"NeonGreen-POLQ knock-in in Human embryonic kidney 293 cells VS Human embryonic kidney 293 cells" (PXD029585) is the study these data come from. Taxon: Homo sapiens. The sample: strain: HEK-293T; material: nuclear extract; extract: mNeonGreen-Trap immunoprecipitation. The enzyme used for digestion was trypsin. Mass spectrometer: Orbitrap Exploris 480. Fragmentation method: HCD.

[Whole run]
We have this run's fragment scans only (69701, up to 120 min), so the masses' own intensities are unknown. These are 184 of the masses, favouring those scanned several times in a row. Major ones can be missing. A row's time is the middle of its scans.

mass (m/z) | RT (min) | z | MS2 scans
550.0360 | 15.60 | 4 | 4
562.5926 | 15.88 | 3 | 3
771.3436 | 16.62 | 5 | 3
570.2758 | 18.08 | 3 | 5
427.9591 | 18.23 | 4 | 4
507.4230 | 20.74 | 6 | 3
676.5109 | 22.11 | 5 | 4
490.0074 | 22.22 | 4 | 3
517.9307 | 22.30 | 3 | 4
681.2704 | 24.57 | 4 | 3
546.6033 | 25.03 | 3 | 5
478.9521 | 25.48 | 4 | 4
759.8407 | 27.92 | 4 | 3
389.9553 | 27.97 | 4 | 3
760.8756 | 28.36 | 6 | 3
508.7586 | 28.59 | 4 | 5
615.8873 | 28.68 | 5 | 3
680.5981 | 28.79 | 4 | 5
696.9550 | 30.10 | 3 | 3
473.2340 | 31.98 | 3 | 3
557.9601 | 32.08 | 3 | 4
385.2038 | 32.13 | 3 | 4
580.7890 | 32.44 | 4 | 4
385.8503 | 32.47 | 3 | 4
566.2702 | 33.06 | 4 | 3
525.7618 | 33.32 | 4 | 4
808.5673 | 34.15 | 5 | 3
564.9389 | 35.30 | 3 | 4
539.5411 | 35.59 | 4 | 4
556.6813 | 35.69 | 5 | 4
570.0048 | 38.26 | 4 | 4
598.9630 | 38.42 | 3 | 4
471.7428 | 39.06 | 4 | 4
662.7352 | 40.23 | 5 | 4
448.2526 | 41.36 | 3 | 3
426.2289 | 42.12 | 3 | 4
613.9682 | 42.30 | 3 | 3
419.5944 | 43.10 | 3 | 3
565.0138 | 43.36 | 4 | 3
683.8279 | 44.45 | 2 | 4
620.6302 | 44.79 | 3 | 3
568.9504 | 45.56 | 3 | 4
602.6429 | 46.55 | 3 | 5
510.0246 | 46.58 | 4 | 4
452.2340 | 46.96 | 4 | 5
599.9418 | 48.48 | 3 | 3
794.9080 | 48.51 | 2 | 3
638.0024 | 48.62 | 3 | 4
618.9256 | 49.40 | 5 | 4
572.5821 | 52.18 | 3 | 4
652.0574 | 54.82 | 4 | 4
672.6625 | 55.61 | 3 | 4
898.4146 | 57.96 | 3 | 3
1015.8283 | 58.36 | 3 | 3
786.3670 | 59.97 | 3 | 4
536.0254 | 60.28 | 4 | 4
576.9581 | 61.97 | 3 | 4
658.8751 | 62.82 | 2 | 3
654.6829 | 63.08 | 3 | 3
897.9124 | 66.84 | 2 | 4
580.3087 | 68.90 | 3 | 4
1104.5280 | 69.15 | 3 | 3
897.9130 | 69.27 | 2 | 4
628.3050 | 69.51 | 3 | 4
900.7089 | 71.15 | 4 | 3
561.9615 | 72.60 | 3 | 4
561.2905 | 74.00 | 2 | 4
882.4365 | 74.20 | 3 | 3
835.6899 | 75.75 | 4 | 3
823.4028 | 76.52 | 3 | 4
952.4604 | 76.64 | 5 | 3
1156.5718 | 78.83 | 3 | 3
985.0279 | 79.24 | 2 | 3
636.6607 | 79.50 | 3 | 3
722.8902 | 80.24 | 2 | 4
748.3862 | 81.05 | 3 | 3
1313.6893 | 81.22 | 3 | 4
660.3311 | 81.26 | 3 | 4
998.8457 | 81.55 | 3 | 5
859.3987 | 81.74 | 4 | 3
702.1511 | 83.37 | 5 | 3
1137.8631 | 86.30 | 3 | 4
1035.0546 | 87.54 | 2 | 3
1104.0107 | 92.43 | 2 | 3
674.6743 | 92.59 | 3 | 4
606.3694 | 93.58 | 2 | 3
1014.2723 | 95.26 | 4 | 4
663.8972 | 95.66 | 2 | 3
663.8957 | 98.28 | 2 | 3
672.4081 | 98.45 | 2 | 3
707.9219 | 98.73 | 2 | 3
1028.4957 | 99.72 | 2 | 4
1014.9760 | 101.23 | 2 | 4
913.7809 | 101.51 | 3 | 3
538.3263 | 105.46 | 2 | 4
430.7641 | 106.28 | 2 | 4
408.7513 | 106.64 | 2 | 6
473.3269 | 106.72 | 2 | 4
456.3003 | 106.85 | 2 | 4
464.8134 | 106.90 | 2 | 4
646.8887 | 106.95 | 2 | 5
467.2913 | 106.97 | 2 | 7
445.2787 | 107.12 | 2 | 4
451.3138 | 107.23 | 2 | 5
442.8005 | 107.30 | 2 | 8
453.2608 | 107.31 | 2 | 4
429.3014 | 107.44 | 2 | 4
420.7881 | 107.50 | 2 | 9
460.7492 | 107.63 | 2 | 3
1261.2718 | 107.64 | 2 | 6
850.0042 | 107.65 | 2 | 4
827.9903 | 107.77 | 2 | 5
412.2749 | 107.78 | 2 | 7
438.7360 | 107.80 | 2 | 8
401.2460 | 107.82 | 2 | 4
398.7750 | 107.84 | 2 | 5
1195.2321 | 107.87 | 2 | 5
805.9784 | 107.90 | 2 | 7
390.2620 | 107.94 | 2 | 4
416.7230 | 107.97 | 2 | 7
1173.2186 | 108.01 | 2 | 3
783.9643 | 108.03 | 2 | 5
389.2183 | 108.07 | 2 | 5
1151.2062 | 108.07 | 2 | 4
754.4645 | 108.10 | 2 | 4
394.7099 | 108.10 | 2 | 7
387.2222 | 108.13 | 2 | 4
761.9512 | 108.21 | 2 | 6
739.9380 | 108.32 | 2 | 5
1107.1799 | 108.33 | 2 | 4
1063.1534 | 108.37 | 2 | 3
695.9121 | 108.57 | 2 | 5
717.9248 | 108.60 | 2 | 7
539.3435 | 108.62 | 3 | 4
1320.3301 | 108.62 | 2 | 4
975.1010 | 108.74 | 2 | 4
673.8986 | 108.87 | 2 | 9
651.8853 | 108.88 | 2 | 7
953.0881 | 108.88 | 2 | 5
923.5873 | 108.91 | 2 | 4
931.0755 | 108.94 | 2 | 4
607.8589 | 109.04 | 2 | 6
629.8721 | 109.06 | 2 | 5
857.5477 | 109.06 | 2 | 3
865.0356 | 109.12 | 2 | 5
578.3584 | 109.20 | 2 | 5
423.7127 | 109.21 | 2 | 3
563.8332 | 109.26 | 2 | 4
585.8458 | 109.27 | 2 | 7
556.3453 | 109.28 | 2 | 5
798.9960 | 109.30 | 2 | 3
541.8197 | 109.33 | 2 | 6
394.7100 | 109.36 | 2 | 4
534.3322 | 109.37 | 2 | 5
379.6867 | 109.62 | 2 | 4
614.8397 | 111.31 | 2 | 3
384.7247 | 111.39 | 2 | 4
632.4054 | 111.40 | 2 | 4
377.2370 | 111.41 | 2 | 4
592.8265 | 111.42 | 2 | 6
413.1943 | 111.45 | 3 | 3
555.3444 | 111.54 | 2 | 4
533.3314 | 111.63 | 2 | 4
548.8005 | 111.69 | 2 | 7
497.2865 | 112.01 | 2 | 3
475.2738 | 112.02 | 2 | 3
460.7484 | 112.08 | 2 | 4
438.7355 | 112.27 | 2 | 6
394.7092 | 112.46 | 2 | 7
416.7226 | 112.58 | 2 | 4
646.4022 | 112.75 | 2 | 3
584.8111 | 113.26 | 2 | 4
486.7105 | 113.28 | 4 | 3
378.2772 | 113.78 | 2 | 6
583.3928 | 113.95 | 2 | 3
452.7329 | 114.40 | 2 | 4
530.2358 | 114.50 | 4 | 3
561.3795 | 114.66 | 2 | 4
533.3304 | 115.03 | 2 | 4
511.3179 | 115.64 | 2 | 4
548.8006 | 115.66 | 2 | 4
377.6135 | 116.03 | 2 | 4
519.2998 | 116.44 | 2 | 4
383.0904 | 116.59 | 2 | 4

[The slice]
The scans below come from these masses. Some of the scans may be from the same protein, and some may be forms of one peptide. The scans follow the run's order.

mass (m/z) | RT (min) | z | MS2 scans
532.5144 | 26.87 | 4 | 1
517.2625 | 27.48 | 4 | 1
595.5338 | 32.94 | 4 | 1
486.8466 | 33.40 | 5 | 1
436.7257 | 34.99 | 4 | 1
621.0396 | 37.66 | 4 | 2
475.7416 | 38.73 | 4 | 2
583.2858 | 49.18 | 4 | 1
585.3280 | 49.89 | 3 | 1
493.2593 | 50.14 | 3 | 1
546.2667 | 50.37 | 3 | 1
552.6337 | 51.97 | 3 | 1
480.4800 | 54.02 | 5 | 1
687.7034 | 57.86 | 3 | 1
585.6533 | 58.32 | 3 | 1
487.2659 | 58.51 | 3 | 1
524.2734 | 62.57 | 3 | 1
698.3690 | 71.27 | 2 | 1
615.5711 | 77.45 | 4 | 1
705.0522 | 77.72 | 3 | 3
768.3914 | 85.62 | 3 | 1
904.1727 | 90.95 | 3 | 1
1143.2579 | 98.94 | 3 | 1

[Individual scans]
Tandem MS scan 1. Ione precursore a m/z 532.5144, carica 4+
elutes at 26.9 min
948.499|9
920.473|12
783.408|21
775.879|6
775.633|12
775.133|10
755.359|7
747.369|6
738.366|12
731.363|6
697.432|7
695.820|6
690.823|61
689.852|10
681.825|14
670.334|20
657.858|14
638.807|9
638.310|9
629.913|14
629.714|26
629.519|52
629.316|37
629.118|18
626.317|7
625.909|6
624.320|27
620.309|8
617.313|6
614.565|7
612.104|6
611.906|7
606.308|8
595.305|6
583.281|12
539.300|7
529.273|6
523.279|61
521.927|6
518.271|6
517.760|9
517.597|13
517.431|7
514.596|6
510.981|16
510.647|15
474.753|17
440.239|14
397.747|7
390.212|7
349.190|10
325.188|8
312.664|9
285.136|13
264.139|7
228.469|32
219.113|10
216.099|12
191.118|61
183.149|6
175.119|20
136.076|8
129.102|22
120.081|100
Candidate sequences:
  FHKPEEANEPPLNPHGSAR (99%)
From: Histone-lysine N-methyltransferase 2A (KMT2A, Q03164)
Matched peaks:
175.12 → y1
390.21 → y4
264.14 → y5 2+
624.32 → y6
312.66 → y6 2+
738.37 → y7
948.50 → y9
474.75 → y9 2+
523.28 → y10 2+
349.19 → y10 3+
285.14 → b2
638.81 → b11 2+
606.31 → y6-H2O
216.10 → GSA internal
325.19 → PLN internal
120.08 → imm F

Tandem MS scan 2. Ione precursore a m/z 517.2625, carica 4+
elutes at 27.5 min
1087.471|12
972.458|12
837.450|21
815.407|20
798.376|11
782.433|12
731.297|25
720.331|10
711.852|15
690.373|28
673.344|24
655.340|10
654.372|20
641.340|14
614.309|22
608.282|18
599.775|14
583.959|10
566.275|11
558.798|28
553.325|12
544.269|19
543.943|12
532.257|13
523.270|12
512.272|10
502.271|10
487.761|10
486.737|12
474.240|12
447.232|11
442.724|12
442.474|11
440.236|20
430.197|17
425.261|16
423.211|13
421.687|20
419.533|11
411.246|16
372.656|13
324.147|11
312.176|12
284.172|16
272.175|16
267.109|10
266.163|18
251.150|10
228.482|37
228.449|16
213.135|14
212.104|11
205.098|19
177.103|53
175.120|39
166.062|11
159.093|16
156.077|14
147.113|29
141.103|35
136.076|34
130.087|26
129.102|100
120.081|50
Candidate sequences:
  LWHPNHEELQQDKVHR (90%)
From: Transcriptional adapter 1 (TADA1, Q96BN2)
Matched peaks:
175.12 → y1
312.18 → y2
411.25 → y3
654.37 → y5
782.43 → y6
641.34 → y10 2+
815.41 → y13 2+
543.94 → y13 3+
442.47 → y14 4+
447.23 → y7-NH3 2+
272.18 → a2
159.09 → imm W
442.72 → y14 4+ iso1

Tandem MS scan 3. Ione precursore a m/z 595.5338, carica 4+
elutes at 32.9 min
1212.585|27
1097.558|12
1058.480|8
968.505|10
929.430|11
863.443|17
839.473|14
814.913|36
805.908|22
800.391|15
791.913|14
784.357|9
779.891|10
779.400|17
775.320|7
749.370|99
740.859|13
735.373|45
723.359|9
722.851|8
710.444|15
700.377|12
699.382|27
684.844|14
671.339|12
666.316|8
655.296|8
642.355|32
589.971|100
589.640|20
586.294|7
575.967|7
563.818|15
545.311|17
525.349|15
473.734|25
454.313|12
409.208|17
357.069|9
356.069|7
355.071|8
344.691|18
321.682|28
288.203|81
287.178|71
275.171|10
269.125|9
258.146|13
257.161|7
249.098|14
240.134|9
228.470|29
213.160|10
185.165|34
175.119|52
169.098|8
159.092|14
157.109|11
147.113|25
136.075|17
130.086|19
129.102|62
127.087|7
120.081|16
Candidate sequences:
  VLQHYQESDKGEELGPGNVQK, carrying an aluminium ion in place of three protons (+23.958 Da) at an undetermined site (40%)
From: Mitochondrial carrier homolog 2 (MTCH2, Q9Y6C9), if the peptide is right
Matched peaks:
147.11 → y1
275.17 → y2
545.31 → y5
642.36 → y6
321.68 → y6 2+
699.38 → y7
213.16 → b2
655.30 → b11 2+
129.10 → y1-H2O
130.09 → y1-NH3
257.16 → y2-H2O
258.15 → y2-NH3
775.32 → b13-H2O 2+
185.17 → a2
136.08 → imm Y

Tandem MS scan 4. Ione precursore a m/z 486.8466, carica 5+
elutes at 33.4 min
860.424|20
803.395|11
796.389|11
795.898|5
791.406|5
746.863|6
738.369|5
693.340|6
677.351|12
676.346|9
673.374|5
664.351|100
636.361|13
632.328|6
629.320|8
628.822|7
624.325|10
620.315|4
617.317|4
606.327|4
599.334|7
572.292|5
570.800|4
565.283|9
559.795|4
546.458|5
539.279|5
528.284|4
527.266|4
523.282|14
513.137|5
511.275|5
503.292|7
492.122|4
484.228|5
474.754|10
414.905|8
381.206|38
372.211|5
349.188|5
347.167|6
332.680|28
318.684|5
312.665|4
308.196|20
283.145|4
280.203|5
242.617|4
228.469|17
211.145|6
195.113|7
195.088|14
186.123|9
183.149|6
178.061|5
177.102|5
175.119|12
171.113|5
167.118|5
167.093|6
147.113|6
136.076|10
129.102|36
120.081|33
Against scan 1, the neutral mass is about 303.17 Da heavier. Recurring here: scan 1's y1, y6, y6 2+, y7, y9 2+, y10 2+ and y10 3+.
Candidate sequences:
  FRFHKPEEANEPPLNPHGSAR (90%)
From: Histone-lysine N-methyltransferase 2A (KMT2A, Q03164)
Matched peaks:
175.12 → y1
527.27 → y5
624.33 → y6
312.67 → y6 2+
738.37 → y7
474.75 → y9 2+
523.28 → y10 2+
349.19 → y10 3+
628.82 → b10 2+
693.34 → b11 2+
120.08 → imm F
629.32 → b10 2+ iso1

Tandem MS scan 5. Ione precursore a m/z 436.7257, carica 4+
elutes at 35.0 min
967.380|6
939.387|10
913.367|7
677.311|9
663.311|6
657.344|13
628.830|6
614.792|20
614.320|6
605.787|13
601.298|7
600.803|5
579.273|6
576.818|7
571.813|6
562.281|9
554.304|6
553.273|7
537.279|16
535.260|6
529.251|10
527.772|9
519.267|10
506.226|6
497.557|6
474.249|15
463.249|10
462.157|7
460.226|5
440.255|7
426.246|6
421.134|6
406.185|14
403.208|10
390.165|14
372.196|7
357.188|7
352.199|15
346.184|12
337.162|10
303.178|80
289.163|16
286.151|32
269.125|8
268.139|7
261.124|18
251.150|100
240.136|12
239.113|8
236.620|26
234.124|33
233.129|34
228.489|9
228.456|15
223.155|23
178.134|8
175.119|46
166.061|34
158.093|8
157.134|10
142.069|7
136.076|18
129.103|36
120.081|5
Candidate sequences:
  WRFPARPGTTGGGGGGGR (90%)
From: Histone-lysine N-methyltransferase 2A (KMT2A, Q03164)
Matched peaks:
175.12 → y1
289.16 → y3
346.18 → y4
403.21 → y5
460.23 → y6
357.19 → b9 3+
614.32 → b11 2+
158.09 → y1-NH3
535.26 → y13-NH3 2+
576.82 → b10-H2O 2+
120.08 → imm F

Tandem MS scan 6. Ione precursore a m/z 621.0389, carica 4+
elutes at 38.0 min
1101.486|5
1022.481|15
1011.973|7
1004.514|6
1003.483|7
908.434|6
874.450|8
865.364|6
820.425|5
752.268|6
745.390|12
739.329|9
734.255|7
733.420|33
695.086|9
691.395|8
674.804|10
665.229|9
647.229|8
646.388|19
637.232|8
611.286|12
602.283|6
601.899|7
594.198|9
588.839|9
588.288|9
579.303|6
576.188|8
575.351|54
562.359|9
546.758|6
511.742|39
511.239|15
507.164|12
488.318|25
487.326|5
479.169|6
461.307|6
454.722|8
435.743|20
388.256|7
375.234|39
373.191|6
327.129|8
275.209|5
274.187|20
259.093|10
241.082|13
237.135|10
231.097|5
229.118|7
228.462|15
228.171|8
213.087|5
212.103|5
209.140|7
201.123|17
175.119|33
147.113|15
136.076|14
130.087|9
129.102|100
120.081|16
Candidate sequences:
  HRQPPEYNPNDEEEEEVQLK at M+1 (90%)
From: Histone-lysine N-methyltransferase 2A (KMT2A, Q03164)
Matched peaks:
147.11 → y1
388.26 → y3
487.33 → y4
874.45 → y7
1003.48 → y8
373.19 → b6 2+
908.43 → b7
454.72 → b7 2+
1022.48 → b8
511.74 → b8 2+
674.80 → b11 2+
739.33 → b12 2+
129.10 → y1-H2O
130.09 → y1-NH3
136.08 → imm Y

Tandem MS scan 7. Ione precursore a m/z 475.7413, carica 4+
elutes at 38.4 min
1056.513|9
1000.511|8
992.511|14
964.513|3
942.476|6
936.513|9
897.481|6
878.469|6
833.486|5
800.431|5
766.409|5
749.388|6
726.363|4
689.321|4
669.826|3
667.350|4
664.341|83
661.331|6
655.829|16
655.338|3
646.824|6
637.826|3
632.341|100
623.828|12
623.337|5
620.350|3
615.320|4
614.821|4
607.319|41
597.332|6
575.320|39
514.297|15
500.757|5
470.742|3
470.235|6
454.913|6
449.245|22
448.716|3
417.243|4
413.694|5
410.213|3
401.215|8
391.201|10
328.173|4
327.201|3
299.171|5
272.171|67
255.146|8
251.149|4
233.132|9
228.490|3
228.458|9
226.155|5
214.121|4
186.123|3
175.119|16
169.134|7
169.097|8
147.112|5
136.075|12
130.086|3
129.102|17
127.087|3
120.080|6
Candidate sequences:
  M[Oxidation]LNTNYHLPPSPKPM[Oxidation]K (90%)
From: ATP synthase F(0) complex subunit 8 (MT-ATP8, P03928)
Matched peaks:
147.11 → y1
391.20 → y3
800.43 → y7
897.48 → y8
449.25 → y8 2+
129.10 → y1-H2O
130.09 → y1-NH3
327.20 → y3-CH4SO
833.49 → y8-CH4SO
417.24 → y8-CH4SO 2+
689.32 → b6-CH4SO
233.13 → a2
136.08 → imm Y
Likely interfering peptide: VNGRPLEM[Oxidation]IEPR, 3+, precursor 476.25. Ions: y1 175.12, y2 272.17, y3 401.22, y4 514.30, y5 661.33, y8 1000.51

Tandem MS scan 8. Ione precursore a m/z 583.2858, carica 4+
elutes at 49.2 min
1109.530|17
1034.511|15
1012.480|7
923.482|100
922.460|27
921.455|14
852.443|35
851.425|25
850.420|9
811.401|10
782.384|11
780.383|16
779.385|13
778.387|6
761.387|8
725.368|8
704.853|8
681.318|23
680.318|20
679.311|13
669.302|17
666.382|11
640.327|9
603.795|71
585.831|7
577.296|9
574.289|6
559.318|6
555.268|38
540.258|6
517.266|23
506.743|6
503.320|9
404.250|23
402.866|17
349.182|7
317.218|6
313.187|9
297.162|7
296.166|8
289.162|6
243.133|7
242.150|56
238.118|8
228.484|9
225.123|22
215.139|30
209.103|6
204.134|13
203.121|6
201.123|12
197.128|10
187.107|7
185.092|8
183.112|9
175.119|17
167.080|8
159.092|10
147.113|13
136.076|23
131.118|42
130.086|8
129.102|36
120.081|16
Candidate sequences:
  AHSLMELSPSAPPGGSPHLDSSR (99%)
From: Stromal interaction molecule 1 (STIM1, Q13586)
Matched peaks:
175.12 → y1
349.18 → y3
577.30 → y5
811.40 → y7
1012.48 → y10
506.74 → y10 2+
1109.53 → y11
555.27 → y11 2+
603.80 → y12 2+
402.87 → y12 3+
209.10 → b2
540.26 → b5
669.30 → b6
782.38 → b7

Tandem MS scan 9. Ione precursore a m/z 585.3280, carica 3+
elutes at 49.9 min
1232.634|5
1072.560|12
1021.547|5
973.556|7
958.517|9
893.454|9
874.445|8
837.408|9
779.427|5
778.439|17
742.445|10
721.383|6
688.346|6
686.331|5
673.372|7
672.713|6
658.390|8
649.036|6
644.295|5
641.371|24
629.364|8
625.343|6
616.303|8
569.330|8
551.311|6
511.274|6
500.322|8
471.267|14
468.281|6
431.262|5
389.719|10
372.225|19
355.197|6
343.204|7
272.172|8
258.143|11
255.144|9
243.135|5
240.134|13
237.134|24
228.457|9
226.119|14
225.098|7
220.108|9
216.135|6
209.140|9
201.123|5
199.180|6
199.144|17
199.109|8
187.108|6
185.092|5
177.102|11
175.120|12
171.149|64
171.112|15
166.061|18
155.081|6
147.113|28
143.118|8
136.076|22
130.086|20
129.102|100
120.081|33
Candidate sequences:
  TPSGLLINSELEKPQK (99%)
From: Histone-lysine N-methyltransferase 2A (KMT2A, Q03164)
Matched peaks:
147.11 → y1
372.23 → y3
500.32 → y4
629.36 → y5
742.45 → y6
958.52 → y8
1072.56 → y9
778.44 → y14 2+
199.11 → b2
569.33 → b6
129.10 → y1-H2O
130.09 → y1-NH3
355.20 → y3-NH3
551.31 → b6-H2O
779.43 → b8-NH3
171.11 → a2
258.14 → a3
468.28 → LEKP internal

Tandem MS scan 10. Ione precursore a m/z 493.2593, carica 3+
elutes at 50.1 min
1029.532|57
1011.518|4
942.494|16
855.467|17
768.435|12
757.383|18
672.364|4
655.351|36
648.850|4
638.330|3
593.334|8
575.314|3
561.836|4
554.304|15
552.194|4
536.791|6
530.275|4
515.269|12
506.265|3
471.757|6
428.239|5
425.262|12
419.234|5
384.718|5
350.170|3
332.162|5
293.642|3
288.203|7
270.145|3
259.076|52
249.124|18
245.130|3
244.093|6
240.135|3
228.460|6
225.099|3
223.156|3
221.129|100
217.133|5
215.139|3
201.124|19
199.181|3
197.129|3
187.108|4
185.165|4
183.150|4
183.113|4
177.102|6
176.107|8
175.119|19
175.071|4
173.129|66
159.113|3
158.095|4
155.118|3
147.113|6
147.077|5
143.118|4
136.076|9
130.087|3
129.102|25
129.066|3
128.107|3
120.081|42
Candidate sequences:
  TFTVSSSLTEHIR (99%)
From: Zinc finger protein 778 (ZNF778, Q96MU6)
Matched peaks:
175.12 → y1
288.20 → y2
425.26 → y3
554.30 → y4
655.35 → y5
768.44 → y6
384.72 → y6 2+
855.47 → y7
428.24 → y7 2+
942.49 → y8
471.76 → y8 2+
1029.53 → y9
515.27 → y9 2+
249.12 → b2
350.17 → b3
158.10 → y1-NH3
638.33 → y5-NH3
419.23 → y7-H2O 2+
1011.52 → y9-H2O
506.27 → y9-H2O 2+
332.16 → b3-H2O
221.13 → a2
147.08 → SS-CO internal
159.11 → VS-CO internal
173.13 → TV-CO internal
175.07 → SS internal
183.11 → TV-H2O internal
187.11 → VS internal
197.13 → LT-H2O internal
201.12 → TV internal
215.14 → LT internal
120.08 → imm F

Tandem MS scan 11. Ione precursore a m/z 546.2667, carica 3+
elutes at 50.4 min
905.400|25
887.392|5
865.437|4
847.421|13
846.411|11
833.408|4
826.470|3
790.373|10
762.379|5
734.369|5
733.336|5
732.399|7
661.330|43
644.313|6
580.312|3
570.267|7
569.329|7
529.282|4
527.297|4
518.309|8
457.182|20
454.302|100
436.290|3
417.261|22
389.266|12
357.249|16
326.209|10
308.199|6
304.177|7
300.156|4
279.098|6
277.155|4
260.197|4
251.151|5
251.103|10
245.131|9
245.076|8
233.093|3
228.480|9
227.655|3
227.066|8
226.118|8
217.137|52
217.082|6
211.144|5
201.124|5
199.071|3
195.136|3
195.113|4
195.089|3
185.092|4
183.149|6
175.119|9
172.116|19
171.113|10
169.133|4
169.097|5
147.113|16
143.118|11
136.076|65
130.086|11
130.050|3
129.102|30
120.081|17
Candidate sequences:
  RFIEDEDYDPPIK (99%)
From: Histone-lysine N-methyltransferase 2A (KMT2A, Q03164)
Matched peaks:
147.11 → y1
260.20 → y2
357.25 → y3
454.30 → y4
227.66 → y4 2+
569.33 → y5
732.40 → y6
847.42 → y7
304.18 → b2
417.26 → b3
661.33 → b5
790.37 → b6
905.40 → b7
129.10 → y1-H2O
130.09 → y1-NH3
436.29 → y4-H2O
529.28 → b4-NH3
887.39 → b7-H2O
389.27 → a3
762.38 → a6
183.15 → PI-CO internal
195.11 → PP internal
211.14 → PI internal
217.08 → ED-CO internal
227.07 → ED-H2O internal
245.08 → ED internal
251.10 → DY-CO internal
279.10 → DY internal
308.20 → PPI internal
120.08 → imm F
136.08 → imm Y

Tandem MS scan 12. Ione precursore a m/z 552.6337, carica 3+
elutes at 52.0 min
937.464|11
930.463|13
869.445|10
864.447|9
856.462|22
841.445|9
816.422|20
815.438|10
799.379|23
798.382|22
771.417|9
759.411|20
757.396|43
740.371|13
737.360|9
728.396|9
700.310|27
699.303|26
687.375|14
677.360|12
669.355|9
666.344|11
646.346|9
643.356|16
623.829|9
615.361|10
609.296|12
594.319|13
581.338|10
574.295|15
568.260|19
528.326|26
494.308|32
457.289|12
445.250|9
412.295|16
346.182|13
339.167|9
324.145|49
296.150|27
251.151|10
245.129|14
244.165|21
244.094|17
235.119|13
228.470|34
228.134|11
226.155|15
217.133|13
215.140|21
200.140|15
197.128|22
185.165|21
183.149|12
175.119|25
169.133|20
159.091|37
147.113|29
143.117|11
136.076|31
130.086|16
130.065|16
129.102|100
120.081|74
Candidate sequences:
  KAVLWQDSFSPHLK (99%)
From: Pumilio homolog 1 (PUM1, Q14671)
Matched peaks:
147.11 → y1
494.31 → y4
581.34 → y5
728.40 → y6
815.44 → y7
930.46 → y8
200.14 → b2
412.30 → b4
841.45 → b7
129.10 → y1-H2O
130.09 → y1-NH3
120.08 → imm F
159.09 → imm W
Likely interfering peptide: HWPFMVVNDAGRPK, 3+, precursor 551.95. Ions: y2 244.17, b2 324.15, y4 457.29, y5 528.33, b4 568.26, b5 699.30, y7 757.40, y8 856.46

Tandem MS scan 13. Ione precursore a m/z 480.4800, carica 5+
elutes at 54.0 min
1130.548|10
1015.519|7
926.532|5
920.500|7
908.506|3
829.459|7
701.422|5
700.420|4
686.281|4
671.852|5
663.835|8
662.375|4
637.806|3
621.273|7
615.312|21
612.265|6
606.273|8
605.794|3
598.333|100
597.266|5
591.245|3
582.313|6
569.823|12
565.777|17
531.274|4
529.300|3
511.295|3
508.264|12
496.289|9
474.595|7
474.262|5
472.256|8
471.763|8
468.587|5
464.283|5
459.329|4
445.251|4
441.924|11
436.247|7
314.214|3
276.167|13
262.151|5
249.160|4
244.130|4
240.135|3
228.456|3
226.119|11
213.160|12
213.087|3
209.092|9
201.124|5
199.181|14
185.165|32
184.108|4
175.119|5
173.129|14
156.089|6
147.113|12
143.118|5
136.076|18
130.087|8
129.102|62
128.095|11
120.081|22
Candidate sequences:
  LIEGVHPGSLVEKLPDSPALAKK (60%)
From: Stromal interaction molecule 1 (STIM1, Q13586), if the peptide is right
Matched peaks:
147.11 → y1
459.33 → y4
314.21 → y6 2+
926.53 → y9
129.10 → y1-H2O
130.09 → y1-NH3
908.51 → y9-H2O
199.18 → a2
Likely interfering peptide: VLVDGEEHVGFLK, 3+, precursor 481.26. Ions: b2 213.16, y4 464.28, y7 829.46, y9 1015.52, y10 1130.55

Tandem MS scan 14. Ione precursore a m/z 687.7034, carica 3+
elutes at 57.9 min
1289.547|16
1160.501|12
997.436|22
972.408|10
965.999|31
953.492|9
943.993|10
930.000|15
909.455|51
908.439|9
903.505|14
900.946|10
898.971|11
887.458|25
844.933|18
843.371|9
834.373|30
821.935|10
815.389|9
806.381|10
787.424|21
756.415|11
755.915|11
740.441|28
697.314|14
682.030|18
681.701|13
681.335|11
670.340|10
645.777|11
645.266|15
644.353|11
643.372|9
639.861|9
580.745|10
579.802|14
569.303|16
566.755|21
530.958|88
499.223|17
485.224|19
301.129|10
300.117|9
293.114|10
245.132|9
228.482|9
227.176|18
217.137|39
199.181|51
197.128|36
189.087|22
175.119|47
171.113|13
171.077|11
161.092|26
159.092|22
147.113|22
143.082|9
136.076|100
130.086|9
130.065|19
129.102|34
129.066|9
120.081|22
Candidate sequences:
  LLEDFRNNRYPNLQLR (90%)
From: Pumilio homolog 1 (PUM1, Q14671)
Matched peaks:
175.12 → y1
740.44 → y6
903.51 → y7
644.35 → y10 2+
569.30 → y13 3+
227.18 → b2
579.80 → b9 2+
887.46 → b14 2+
943.99 → b15 2+
787.42 → y12-NH3 2+
844.93 → y13-NH3 2+
909.46 → y14-NH3 2+
966.00 → y15-NH3 2+
756.42 → b6-H2O
199.18 → a2
681.70 → precursor-H2O 3+
682.03 → precursor-NH3 3+
120.08 → imm F
136.08 → imm Y

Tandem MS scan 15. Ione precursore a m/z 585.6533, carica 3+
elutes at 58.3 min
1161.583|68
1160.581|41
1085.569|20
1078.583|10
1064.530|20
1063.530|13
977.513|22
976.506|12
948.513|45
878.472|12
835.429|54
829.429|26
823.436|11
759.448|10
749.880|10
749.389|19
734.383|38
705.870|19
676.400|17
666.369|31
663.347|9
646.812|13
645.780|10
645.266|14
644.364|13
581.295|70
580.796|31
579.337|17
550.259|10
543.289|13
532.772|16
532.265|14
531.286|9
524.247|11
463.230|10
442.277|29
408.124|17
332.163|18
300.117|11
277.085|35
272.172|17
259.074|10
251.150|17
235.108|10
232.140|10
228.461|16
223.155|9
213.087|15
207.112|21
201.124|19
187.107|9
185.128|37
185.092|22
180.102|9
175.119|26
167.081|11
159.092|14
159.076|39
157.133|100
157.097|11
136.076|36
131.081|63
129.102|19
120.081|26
Candidate sequences:
  EVIPTHTVYALNIER (90%)
From: Transcriptional adapter 1 (TADA1, Q96BN2)
Matched peaks:
175.12 → y1
531.29 → y4
644.36 → y5
878.47 → y7
1078.58 → y9
201.12 → a2
136.08 → imm Y
Likely interfering peptide: SAVSPDLHITPIYEGR, 3+, precursor 585.64. Ions: b2 159.08, y2 232.14, y4 524.25, y6 734.38, y7 835.43, y8 948.51, y9 1085.57

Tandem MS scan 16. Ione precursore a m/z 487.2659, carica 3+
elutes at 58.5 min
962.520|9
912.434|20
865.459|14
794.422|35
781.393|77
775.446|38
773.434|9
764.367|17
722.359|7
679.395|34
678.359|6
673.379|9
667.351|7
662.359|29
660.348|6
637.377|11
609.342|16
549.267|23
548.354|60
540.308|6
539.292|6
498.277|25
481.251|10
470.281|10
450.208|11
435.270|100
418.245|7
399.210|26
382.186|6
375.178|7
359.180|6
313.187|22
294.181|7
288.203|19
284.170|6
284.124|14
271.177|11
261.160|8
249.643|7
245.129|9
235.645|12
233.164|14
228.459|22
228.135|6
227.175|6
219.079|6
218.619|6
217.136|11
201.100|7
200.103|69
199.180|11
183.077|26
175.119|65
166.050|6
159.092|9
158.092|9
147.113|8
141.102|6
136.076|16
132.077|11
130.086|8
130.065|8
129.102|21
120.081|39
Candidate sequences:
  NQRVPADMIFLR (99%)
From: Probable phospholipid-transporting ATPase IIA (ATP9A, O75110)
Matched peaks:
175.12 → y1
288.20 → y2
435.27 → y3
548.35 → y4
679.40 → y5
794.42 → y6
865.46 → y7
962.52 → y8
609.34 → y10 2+
673.38 → y11 2+
399.21 → b3
498.28 → b4
249.64 → b4 2+
781.39 → b7
912.43 → b8
158.09 → y1-NH3
271.18 → y2-NH3
418.25 → y3-NH3
382.19 → b3-NH3
481.25 → b4-NH3
764.37 → b7-NH3
470.28 → a4
233.16 → IF-CO internal
261.16 → IF internal
284.12 → PAD internal
120.08 → imm F

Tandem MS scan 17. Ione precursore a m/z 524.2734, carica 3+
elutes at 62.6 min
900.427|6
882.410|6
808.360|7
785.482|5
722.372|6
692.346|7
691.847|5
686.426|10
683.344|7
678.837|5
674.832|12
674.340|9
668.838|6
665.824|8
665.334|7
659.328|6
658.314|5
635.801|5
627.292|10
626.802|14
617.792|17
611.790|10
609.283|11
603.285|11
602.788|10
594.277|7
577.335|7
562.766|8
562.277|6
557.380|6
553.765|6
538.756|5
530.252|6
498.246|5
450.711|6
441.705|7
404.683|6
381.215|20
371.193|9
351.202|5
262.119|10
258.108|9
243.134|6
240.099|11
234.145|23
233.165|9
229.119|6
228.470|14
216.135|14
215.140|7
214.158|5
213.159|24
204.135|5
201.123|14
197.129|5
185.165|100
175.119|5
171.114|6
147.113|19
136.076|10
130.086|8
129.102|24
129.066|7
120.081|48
Candidate sequences:
  QGLRHNTTSQNVSK at M+1 (65%)
From: RNA-binding protein 33 (RBM33, Q96EV2), if the peptide is right
Matched peaks:
147.11 → y1
234.15 → y2
498.25 → b9 2+
562.28 → b10 2+
668.84 → b12 2+
129.10 → y1-H2O
130.09 → y1-NH3
216.14 → y2-H2O
553.77 → b10-NH3 2+

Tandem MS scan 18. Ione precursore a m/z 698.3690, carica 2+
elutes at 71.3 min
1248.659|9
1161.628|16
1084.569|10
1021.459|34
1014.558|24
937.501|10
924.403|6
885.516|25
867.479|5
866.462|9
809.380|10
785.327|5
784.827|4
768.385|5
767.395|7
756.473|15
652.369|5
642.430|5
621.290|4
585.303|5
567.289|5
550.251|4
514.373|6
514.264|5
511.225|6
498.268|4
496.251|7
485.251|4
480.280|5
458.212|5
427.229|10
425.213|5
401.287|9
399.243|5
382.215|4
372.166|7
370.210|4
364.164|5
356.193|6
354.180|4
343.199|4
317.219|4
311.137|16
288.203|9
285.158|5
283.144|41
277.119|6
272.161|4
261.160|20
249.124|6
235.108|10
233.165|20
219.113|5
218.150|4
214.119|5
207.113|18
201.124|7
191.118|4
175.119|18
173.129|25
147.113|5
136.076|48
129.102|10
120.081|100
Candidate sequences:
  FSFEENQILIR (99%)
From: Myb-related transcription factor, partner of profilin (MYPOP, Q86VE0)
Matched peaks:
175.12 → y1
288.20 → y2
401.29 → y3
514.37 → y4
642.43 → y5
756.47 → y6
885.52 → y7
1014.56 → y8
1161.63 → y9
1248.66 → y10
235.11 → b2
364.16 → b3-H2O
207.11 → a2
354.18 → a3
356.19 → NQI internal
120.08 → imm F

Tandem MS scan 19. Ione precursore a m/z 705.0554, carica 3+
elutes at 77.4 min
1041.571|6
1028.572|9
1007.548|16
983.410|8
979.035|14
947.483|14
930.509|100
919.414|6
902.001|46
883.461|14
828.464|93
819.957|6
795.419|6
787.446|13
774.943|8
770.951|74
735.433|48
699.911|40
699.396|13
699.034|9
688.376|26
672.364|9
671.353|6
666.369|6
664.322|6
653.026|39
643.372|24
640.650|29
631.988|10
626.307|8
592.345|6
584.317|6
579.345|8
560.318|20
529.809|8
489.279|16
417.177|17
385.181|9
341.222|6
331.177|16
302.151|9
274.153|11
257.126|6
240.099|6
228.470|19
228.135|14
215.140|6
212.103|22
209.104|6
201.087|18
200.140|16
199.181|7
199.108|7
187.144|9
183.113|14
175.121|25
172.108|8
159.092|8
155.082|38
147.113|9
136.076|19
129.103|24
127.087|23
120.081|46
Candidate sequences:
  VGPGFDAALQVSAAIGTNLRR (99%)
From: Histone-lysine N-methyltransferase 2A (KMT2A, Q03164)
Matched peaks:
175.12 → y1
529.81 → y10 2+
579.35 → y11 2+
643.37 → y12 2+
699.91 → y13 2+
735.43 → y14 2+
770.95 → y15 2+
828.46 → y16 2+
902.00 → y17 2+
930.51 → y18 2+
979.04 → y19 2+
653.03 → y19 3+
1007.55 → y20 2+
699.40 → y6-NH3
819.96 → y16-NH3 2+
129.10 → a2
127.09 → GP-CO internal
155.08 → GP internal
200.14 → QV-CO internal
212.10 → GPG internal
228.14 → QV internal
302.15 → PGF internal
341.22 → LQV internal
417.18 → PGFD internal
120.08 → imm F

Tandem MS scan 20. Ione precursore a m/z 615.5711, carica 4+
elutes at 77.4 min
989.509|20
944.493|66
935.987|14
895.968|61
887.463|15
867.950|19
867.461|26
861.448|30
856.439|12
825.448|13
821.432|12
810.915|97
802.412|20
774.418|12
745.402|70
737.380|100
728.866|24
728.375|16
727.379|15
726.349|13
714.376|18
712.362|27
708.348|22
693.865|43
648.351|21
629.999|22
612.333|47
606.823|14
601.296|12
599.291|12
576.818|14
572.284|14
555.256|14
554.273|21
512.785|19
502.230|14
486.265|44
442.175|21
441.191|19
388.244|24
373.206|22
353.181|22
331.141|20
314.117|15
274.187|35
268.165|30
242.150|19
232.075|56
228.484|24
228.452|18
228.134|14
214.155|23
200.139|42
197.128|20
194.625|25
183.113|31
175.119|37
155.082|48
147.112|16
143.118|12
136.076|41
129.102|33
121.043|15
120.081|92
Candidate sequences:
  QVCQLPGLFSYAQHIASIDGRR (99%)
From: Mitochondrial carrier homolog 2 (MTCH2, Q9Y6C9)
Matched peaks:
175.12 → y1
388.24 → y3
194.63 → y3 2+
774.42 → y7
512.79 → y9 2+
576.82 → y10 2+
612.33 → y11 2+
693.87 → y12 2+
737.38 → y13 2+
810.92 → y14 2+
867.46 → y15 2+
895.97 → y16 2+
944.49 → y17 2+
630.00 → y17 3+
228.13 → b2
331.14 → b3
572.28 → b5
728.38 → y13-H2O 2+
728.87 → y13-NH3 2+
935.99 → y17-NH3 2+
314.12 → b3-NH3
441.19 → b4-H2O
442.18 → b4-NH3
554.27 → b5-H2O
555.26 → b5-NH3
708.35 → b7-H2O
821.43 → b8-H2O
200.14 → a2
155.08 → PG internal
214.16 → QL-CO internal
232.08 → CQ internal
242.15 → QL internal
268.17 → LPG internal
120.08 → imm F
136.08 → imm Y

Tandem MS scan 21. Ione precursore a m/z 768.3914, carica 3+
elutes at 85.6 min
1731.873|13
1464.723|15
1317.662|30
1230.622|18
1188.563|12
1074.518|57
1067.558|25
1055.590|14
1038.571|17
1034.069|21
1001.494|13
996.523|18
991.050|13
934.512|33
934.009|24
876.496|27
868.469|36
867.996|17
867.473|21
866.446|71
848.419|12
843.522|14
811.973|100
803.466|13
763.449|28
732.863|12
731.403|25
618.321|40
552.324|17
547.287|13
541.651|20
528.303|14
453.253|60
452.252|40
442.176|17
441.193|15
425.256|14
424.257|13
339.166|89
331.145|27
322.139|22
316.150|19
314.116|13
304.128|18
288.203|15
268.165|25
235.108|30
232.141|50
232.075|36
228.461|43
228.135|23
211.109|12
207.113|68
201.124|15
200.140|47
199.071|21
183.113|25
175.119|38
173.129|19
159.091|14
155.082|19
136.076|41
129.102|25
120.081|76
Relative to scan 20, this peptide measures about 156.10 Da lighter. The peaks in common include scan 20's b2, b3 and y1. Shifted by that mass, divided by the ion's charge: scan 20's y3 to 232.14 (y2 here), y7 to 618.32 (y6 here), y14 2+ to 732.86 (y13 2+ here), y17 2+ to 866.45 (y16 2+ here).
Candidate sequences:
  QVCQLPGLFSYAQHIASIDGR (99%)
From: Mitochondrial carrier homolog 2 (MTCH2, Q9Y6C9)
Matched peaks:
175.12 → y1
232.14 → y2
547.29 → y5
618.32 → y6
731.40 → y7
868.47 → y8
996.52 → y9
1067.56 → y10
1230.62 → y11
1317.66 → y12
1464.72 → y13
732.86 → y13 2+
1731.87 → y16
866.45 → y16 2+
228.14 → b2
331.15 → b3
211.11 → b2-NH3
314.12 → b3-NH3
441.19 → b4-H2O
442.18 → b4-NH3
200.14 → a2
268.17 → LPG internal
304.13 → SYA-H2O internal
316.15 → SID internal
322.14 → SYA internal
120.08 → imm F
136.08 → imm Y

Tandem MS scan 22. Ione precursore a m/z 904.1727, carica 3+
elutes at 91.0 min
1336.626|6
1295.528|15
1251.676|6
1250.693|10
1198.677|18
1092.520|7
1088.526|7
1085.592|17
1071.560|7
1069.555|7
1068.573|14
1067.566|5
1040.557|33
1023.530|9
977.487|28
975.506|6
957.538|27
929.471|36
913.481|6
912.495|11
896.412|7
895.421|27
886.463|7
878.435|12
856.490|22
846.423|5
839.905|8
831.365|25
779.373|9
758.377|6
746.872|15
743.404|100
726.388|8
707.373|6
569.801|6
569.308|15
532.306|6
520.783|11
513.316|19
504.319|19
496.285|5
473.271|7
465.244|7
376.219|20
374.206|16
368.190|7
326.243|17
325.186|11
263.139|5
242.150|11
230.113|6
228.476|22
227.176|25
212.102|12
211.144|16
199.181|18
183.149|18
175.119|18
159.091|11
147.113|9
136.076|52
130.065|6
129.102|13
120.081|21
Candidate sequences:
  LIVVNQNMQPLYVLQTLPNGVTQK (99%)
From: Histone-lysine N-methyltransferase 2A (KMT2A, Q03164)
Matched peaks:
147.11 → y1
376.22 → y3
532.31 → y5
743.40 → y7
856.49 → y8
957.54 → y9
1085.59 → y10
1198.68 → y11
227.18 → b2
326.24 → b3
912.50 → b8
1040.56 → b9
1250.69 → b11
129.10 → y1-H2O
1068.57 → y10-NH3
1023.53 → b9-NH3
199.18 → a2
183.15 → PL-CO internal
211.14 → PL internal
212.10 → PN internal
230.11 → QT internal
242.15 → LQ internal
263.14 → YV internal
325.19 → LPN internal
368.19 → PNGV internal
374.21 → PLY internal
136.08 → imm Y

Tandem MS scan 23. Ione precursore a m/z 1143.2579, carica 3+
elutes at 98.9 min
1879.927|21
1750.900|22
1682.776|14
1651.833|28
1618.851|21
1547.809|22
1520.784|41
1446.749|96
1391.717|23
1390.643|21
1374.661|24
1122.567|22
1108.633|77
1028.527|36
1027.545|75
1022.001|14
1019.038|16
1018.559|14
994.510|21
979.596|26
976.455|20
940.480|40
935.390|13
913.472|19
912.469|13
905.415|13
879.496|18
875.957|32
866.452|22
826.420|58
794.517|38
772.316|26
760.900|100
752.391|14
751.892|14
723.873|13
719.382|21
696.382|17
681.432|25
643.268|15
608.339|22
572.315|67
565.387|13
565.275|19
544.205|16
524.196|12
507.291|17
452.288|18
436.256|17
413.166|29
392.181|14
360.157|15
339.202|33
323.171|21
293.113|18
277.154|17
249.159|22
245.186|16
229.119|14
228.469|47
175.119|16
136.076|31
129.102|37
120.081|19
Candidate sequences:
  GYGMASPGLAAPSLTPPQLATPNLQQFFPQATR (90%)
From: Cip1-interacting zinc finger protein (CIZ1, Q9ULV3)
Matched peaks:
175.12 → y1
572.32 → y5
719.38 → y6
866.45 → y7
994.51 → y8
1122.57 → y9
1446.75 → y12
723.87 → y12 2+
1547.81 → y13
1027.55 → y18 2+
905.42 → b10
976.46 → b11
1374.66 → b15
1019.04 → y18-NH3 2+
323.17 → PPQ internal
339.20 → PQL internal
436.26 → PPQL internal
507.29 → PPQLA internal
608.34 → PPQLAT internal
120.08 → imm F
136.08 → imm Y
Likely interfering peptide: KTPIQILGQEPDAEMVEYLI, 2+, precursor 1144.10. Ions: y2 245.19, b6 681.43, b7 794.52, b9 979.60, b10 1108.63, b15 1651.83, b16 1750.90

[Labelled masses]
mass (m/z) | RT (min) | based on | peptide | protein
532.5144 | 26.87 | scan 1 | FHKPEEANEPPLNPHGSAR | KMT2A
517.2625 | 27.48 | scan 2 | LWHPNHEELQQDKVHR | TADA1
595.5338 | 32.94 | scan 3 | VLQHYQESDKGEELGPGNVQK, carrying an aluminium ion in place of three protons (+23.958 Da) at an undetermined site (only a guess) | MTCH2, if the peptide is right
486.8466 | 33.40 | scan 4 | FRFHKPEEANEPPLNPHGSAR | KMT2A
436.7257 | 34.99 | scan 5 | WRFPARPGTTGGGGGGGR | KMT2A
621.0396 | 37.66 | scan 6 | HRQPPEYNPNDEEEEEVQLK at M+1 | KMT2A
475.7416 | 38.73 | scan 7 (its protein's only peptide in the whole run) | M[Oxidation]LNTNYHLPPSPKPM[Oxidation]K | MT-ATP8 (rests on one peptide)
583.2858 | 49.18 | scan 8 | AHSLMELSPSAPPGGSPHLDSSR | STIM1
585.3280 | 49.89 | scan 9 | TPSGLLINSELEKPQK | KMT2A
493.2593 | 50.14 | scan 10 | TFTVSSSLTEHIR | ZNF778
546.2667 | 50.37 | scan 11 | RFIEDEDYDPPIK | KMT2A
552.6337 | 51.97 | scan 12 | KAVLWQDSFSPHLK | PUM1
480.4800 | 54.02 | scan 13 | LIEGVHPGSLVEKLPDSPALAKK (uncertain) | STIM1, if the peptide is right
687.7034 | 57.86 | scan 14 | LLEDFRNNRYPNLQLR | PUM1
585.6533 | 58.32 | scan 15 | EVIPTHTVYALNIER | TADA1
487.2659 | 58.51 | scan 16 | NQRVPADMIFLR | ATP9A
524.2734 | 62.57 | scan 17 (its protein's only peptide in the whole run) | QGLRHNTTSQNVSK at M+1 (uncertain) | RBM33, if the peptide is right (rests on one peptide)
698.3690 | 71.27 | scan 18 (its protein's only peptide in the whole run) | FSFEENQILIR | MYPOP (rests on one peptide)
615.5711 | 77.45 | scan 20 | QVCQLPGLFSYAQHIASIDGRR | MTCH2
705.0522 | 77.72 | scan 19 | VGPGFDAALQVSAAIGTNLRR | KMT2A
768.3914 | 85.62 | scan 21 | QVCQLPGLFSYAQHIASIDGR | MTCH2
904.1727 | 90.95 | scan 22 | LIVVNQNMQPLYVLQTLPNGVTQK | KMT2A
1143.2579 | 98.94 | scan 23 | GYGMASPGLAAPSLTPPQLATPNLQQFFPQATR | CIZ1

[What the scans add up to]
- Scans 1, 4, 5, 6, 9, 11, 19 and 22: 8 peptides of Histone-lysine N-methyltransferase 2A (KMT2A, Q03164). These scans cover residues 7-24, 108-128, 314-329, 427-439, 3078-3101, 3745-3765 and 3785-3804 of its 3969 residues.
- Scans 2 and 15: 2 peptides of Transcriptional adapter 1 (TADA1, Q96BN2). These scans cover residues 289-303 and 308-323 of its 335 residues.
- Scans 12 and 14: 2 peptides of Pumilio homolog 1 (PUM1, Q14671). These scans cover residues 10-23 and 832-847 of its 1186 residues.
- Scans 20 and 21: 2 peptides of Mitochondrial carrier homolog 2 (MTCH2, Q9Y6C9). These scans cover residues 47-68 of its 303 residues. Scan 3 may belong here too.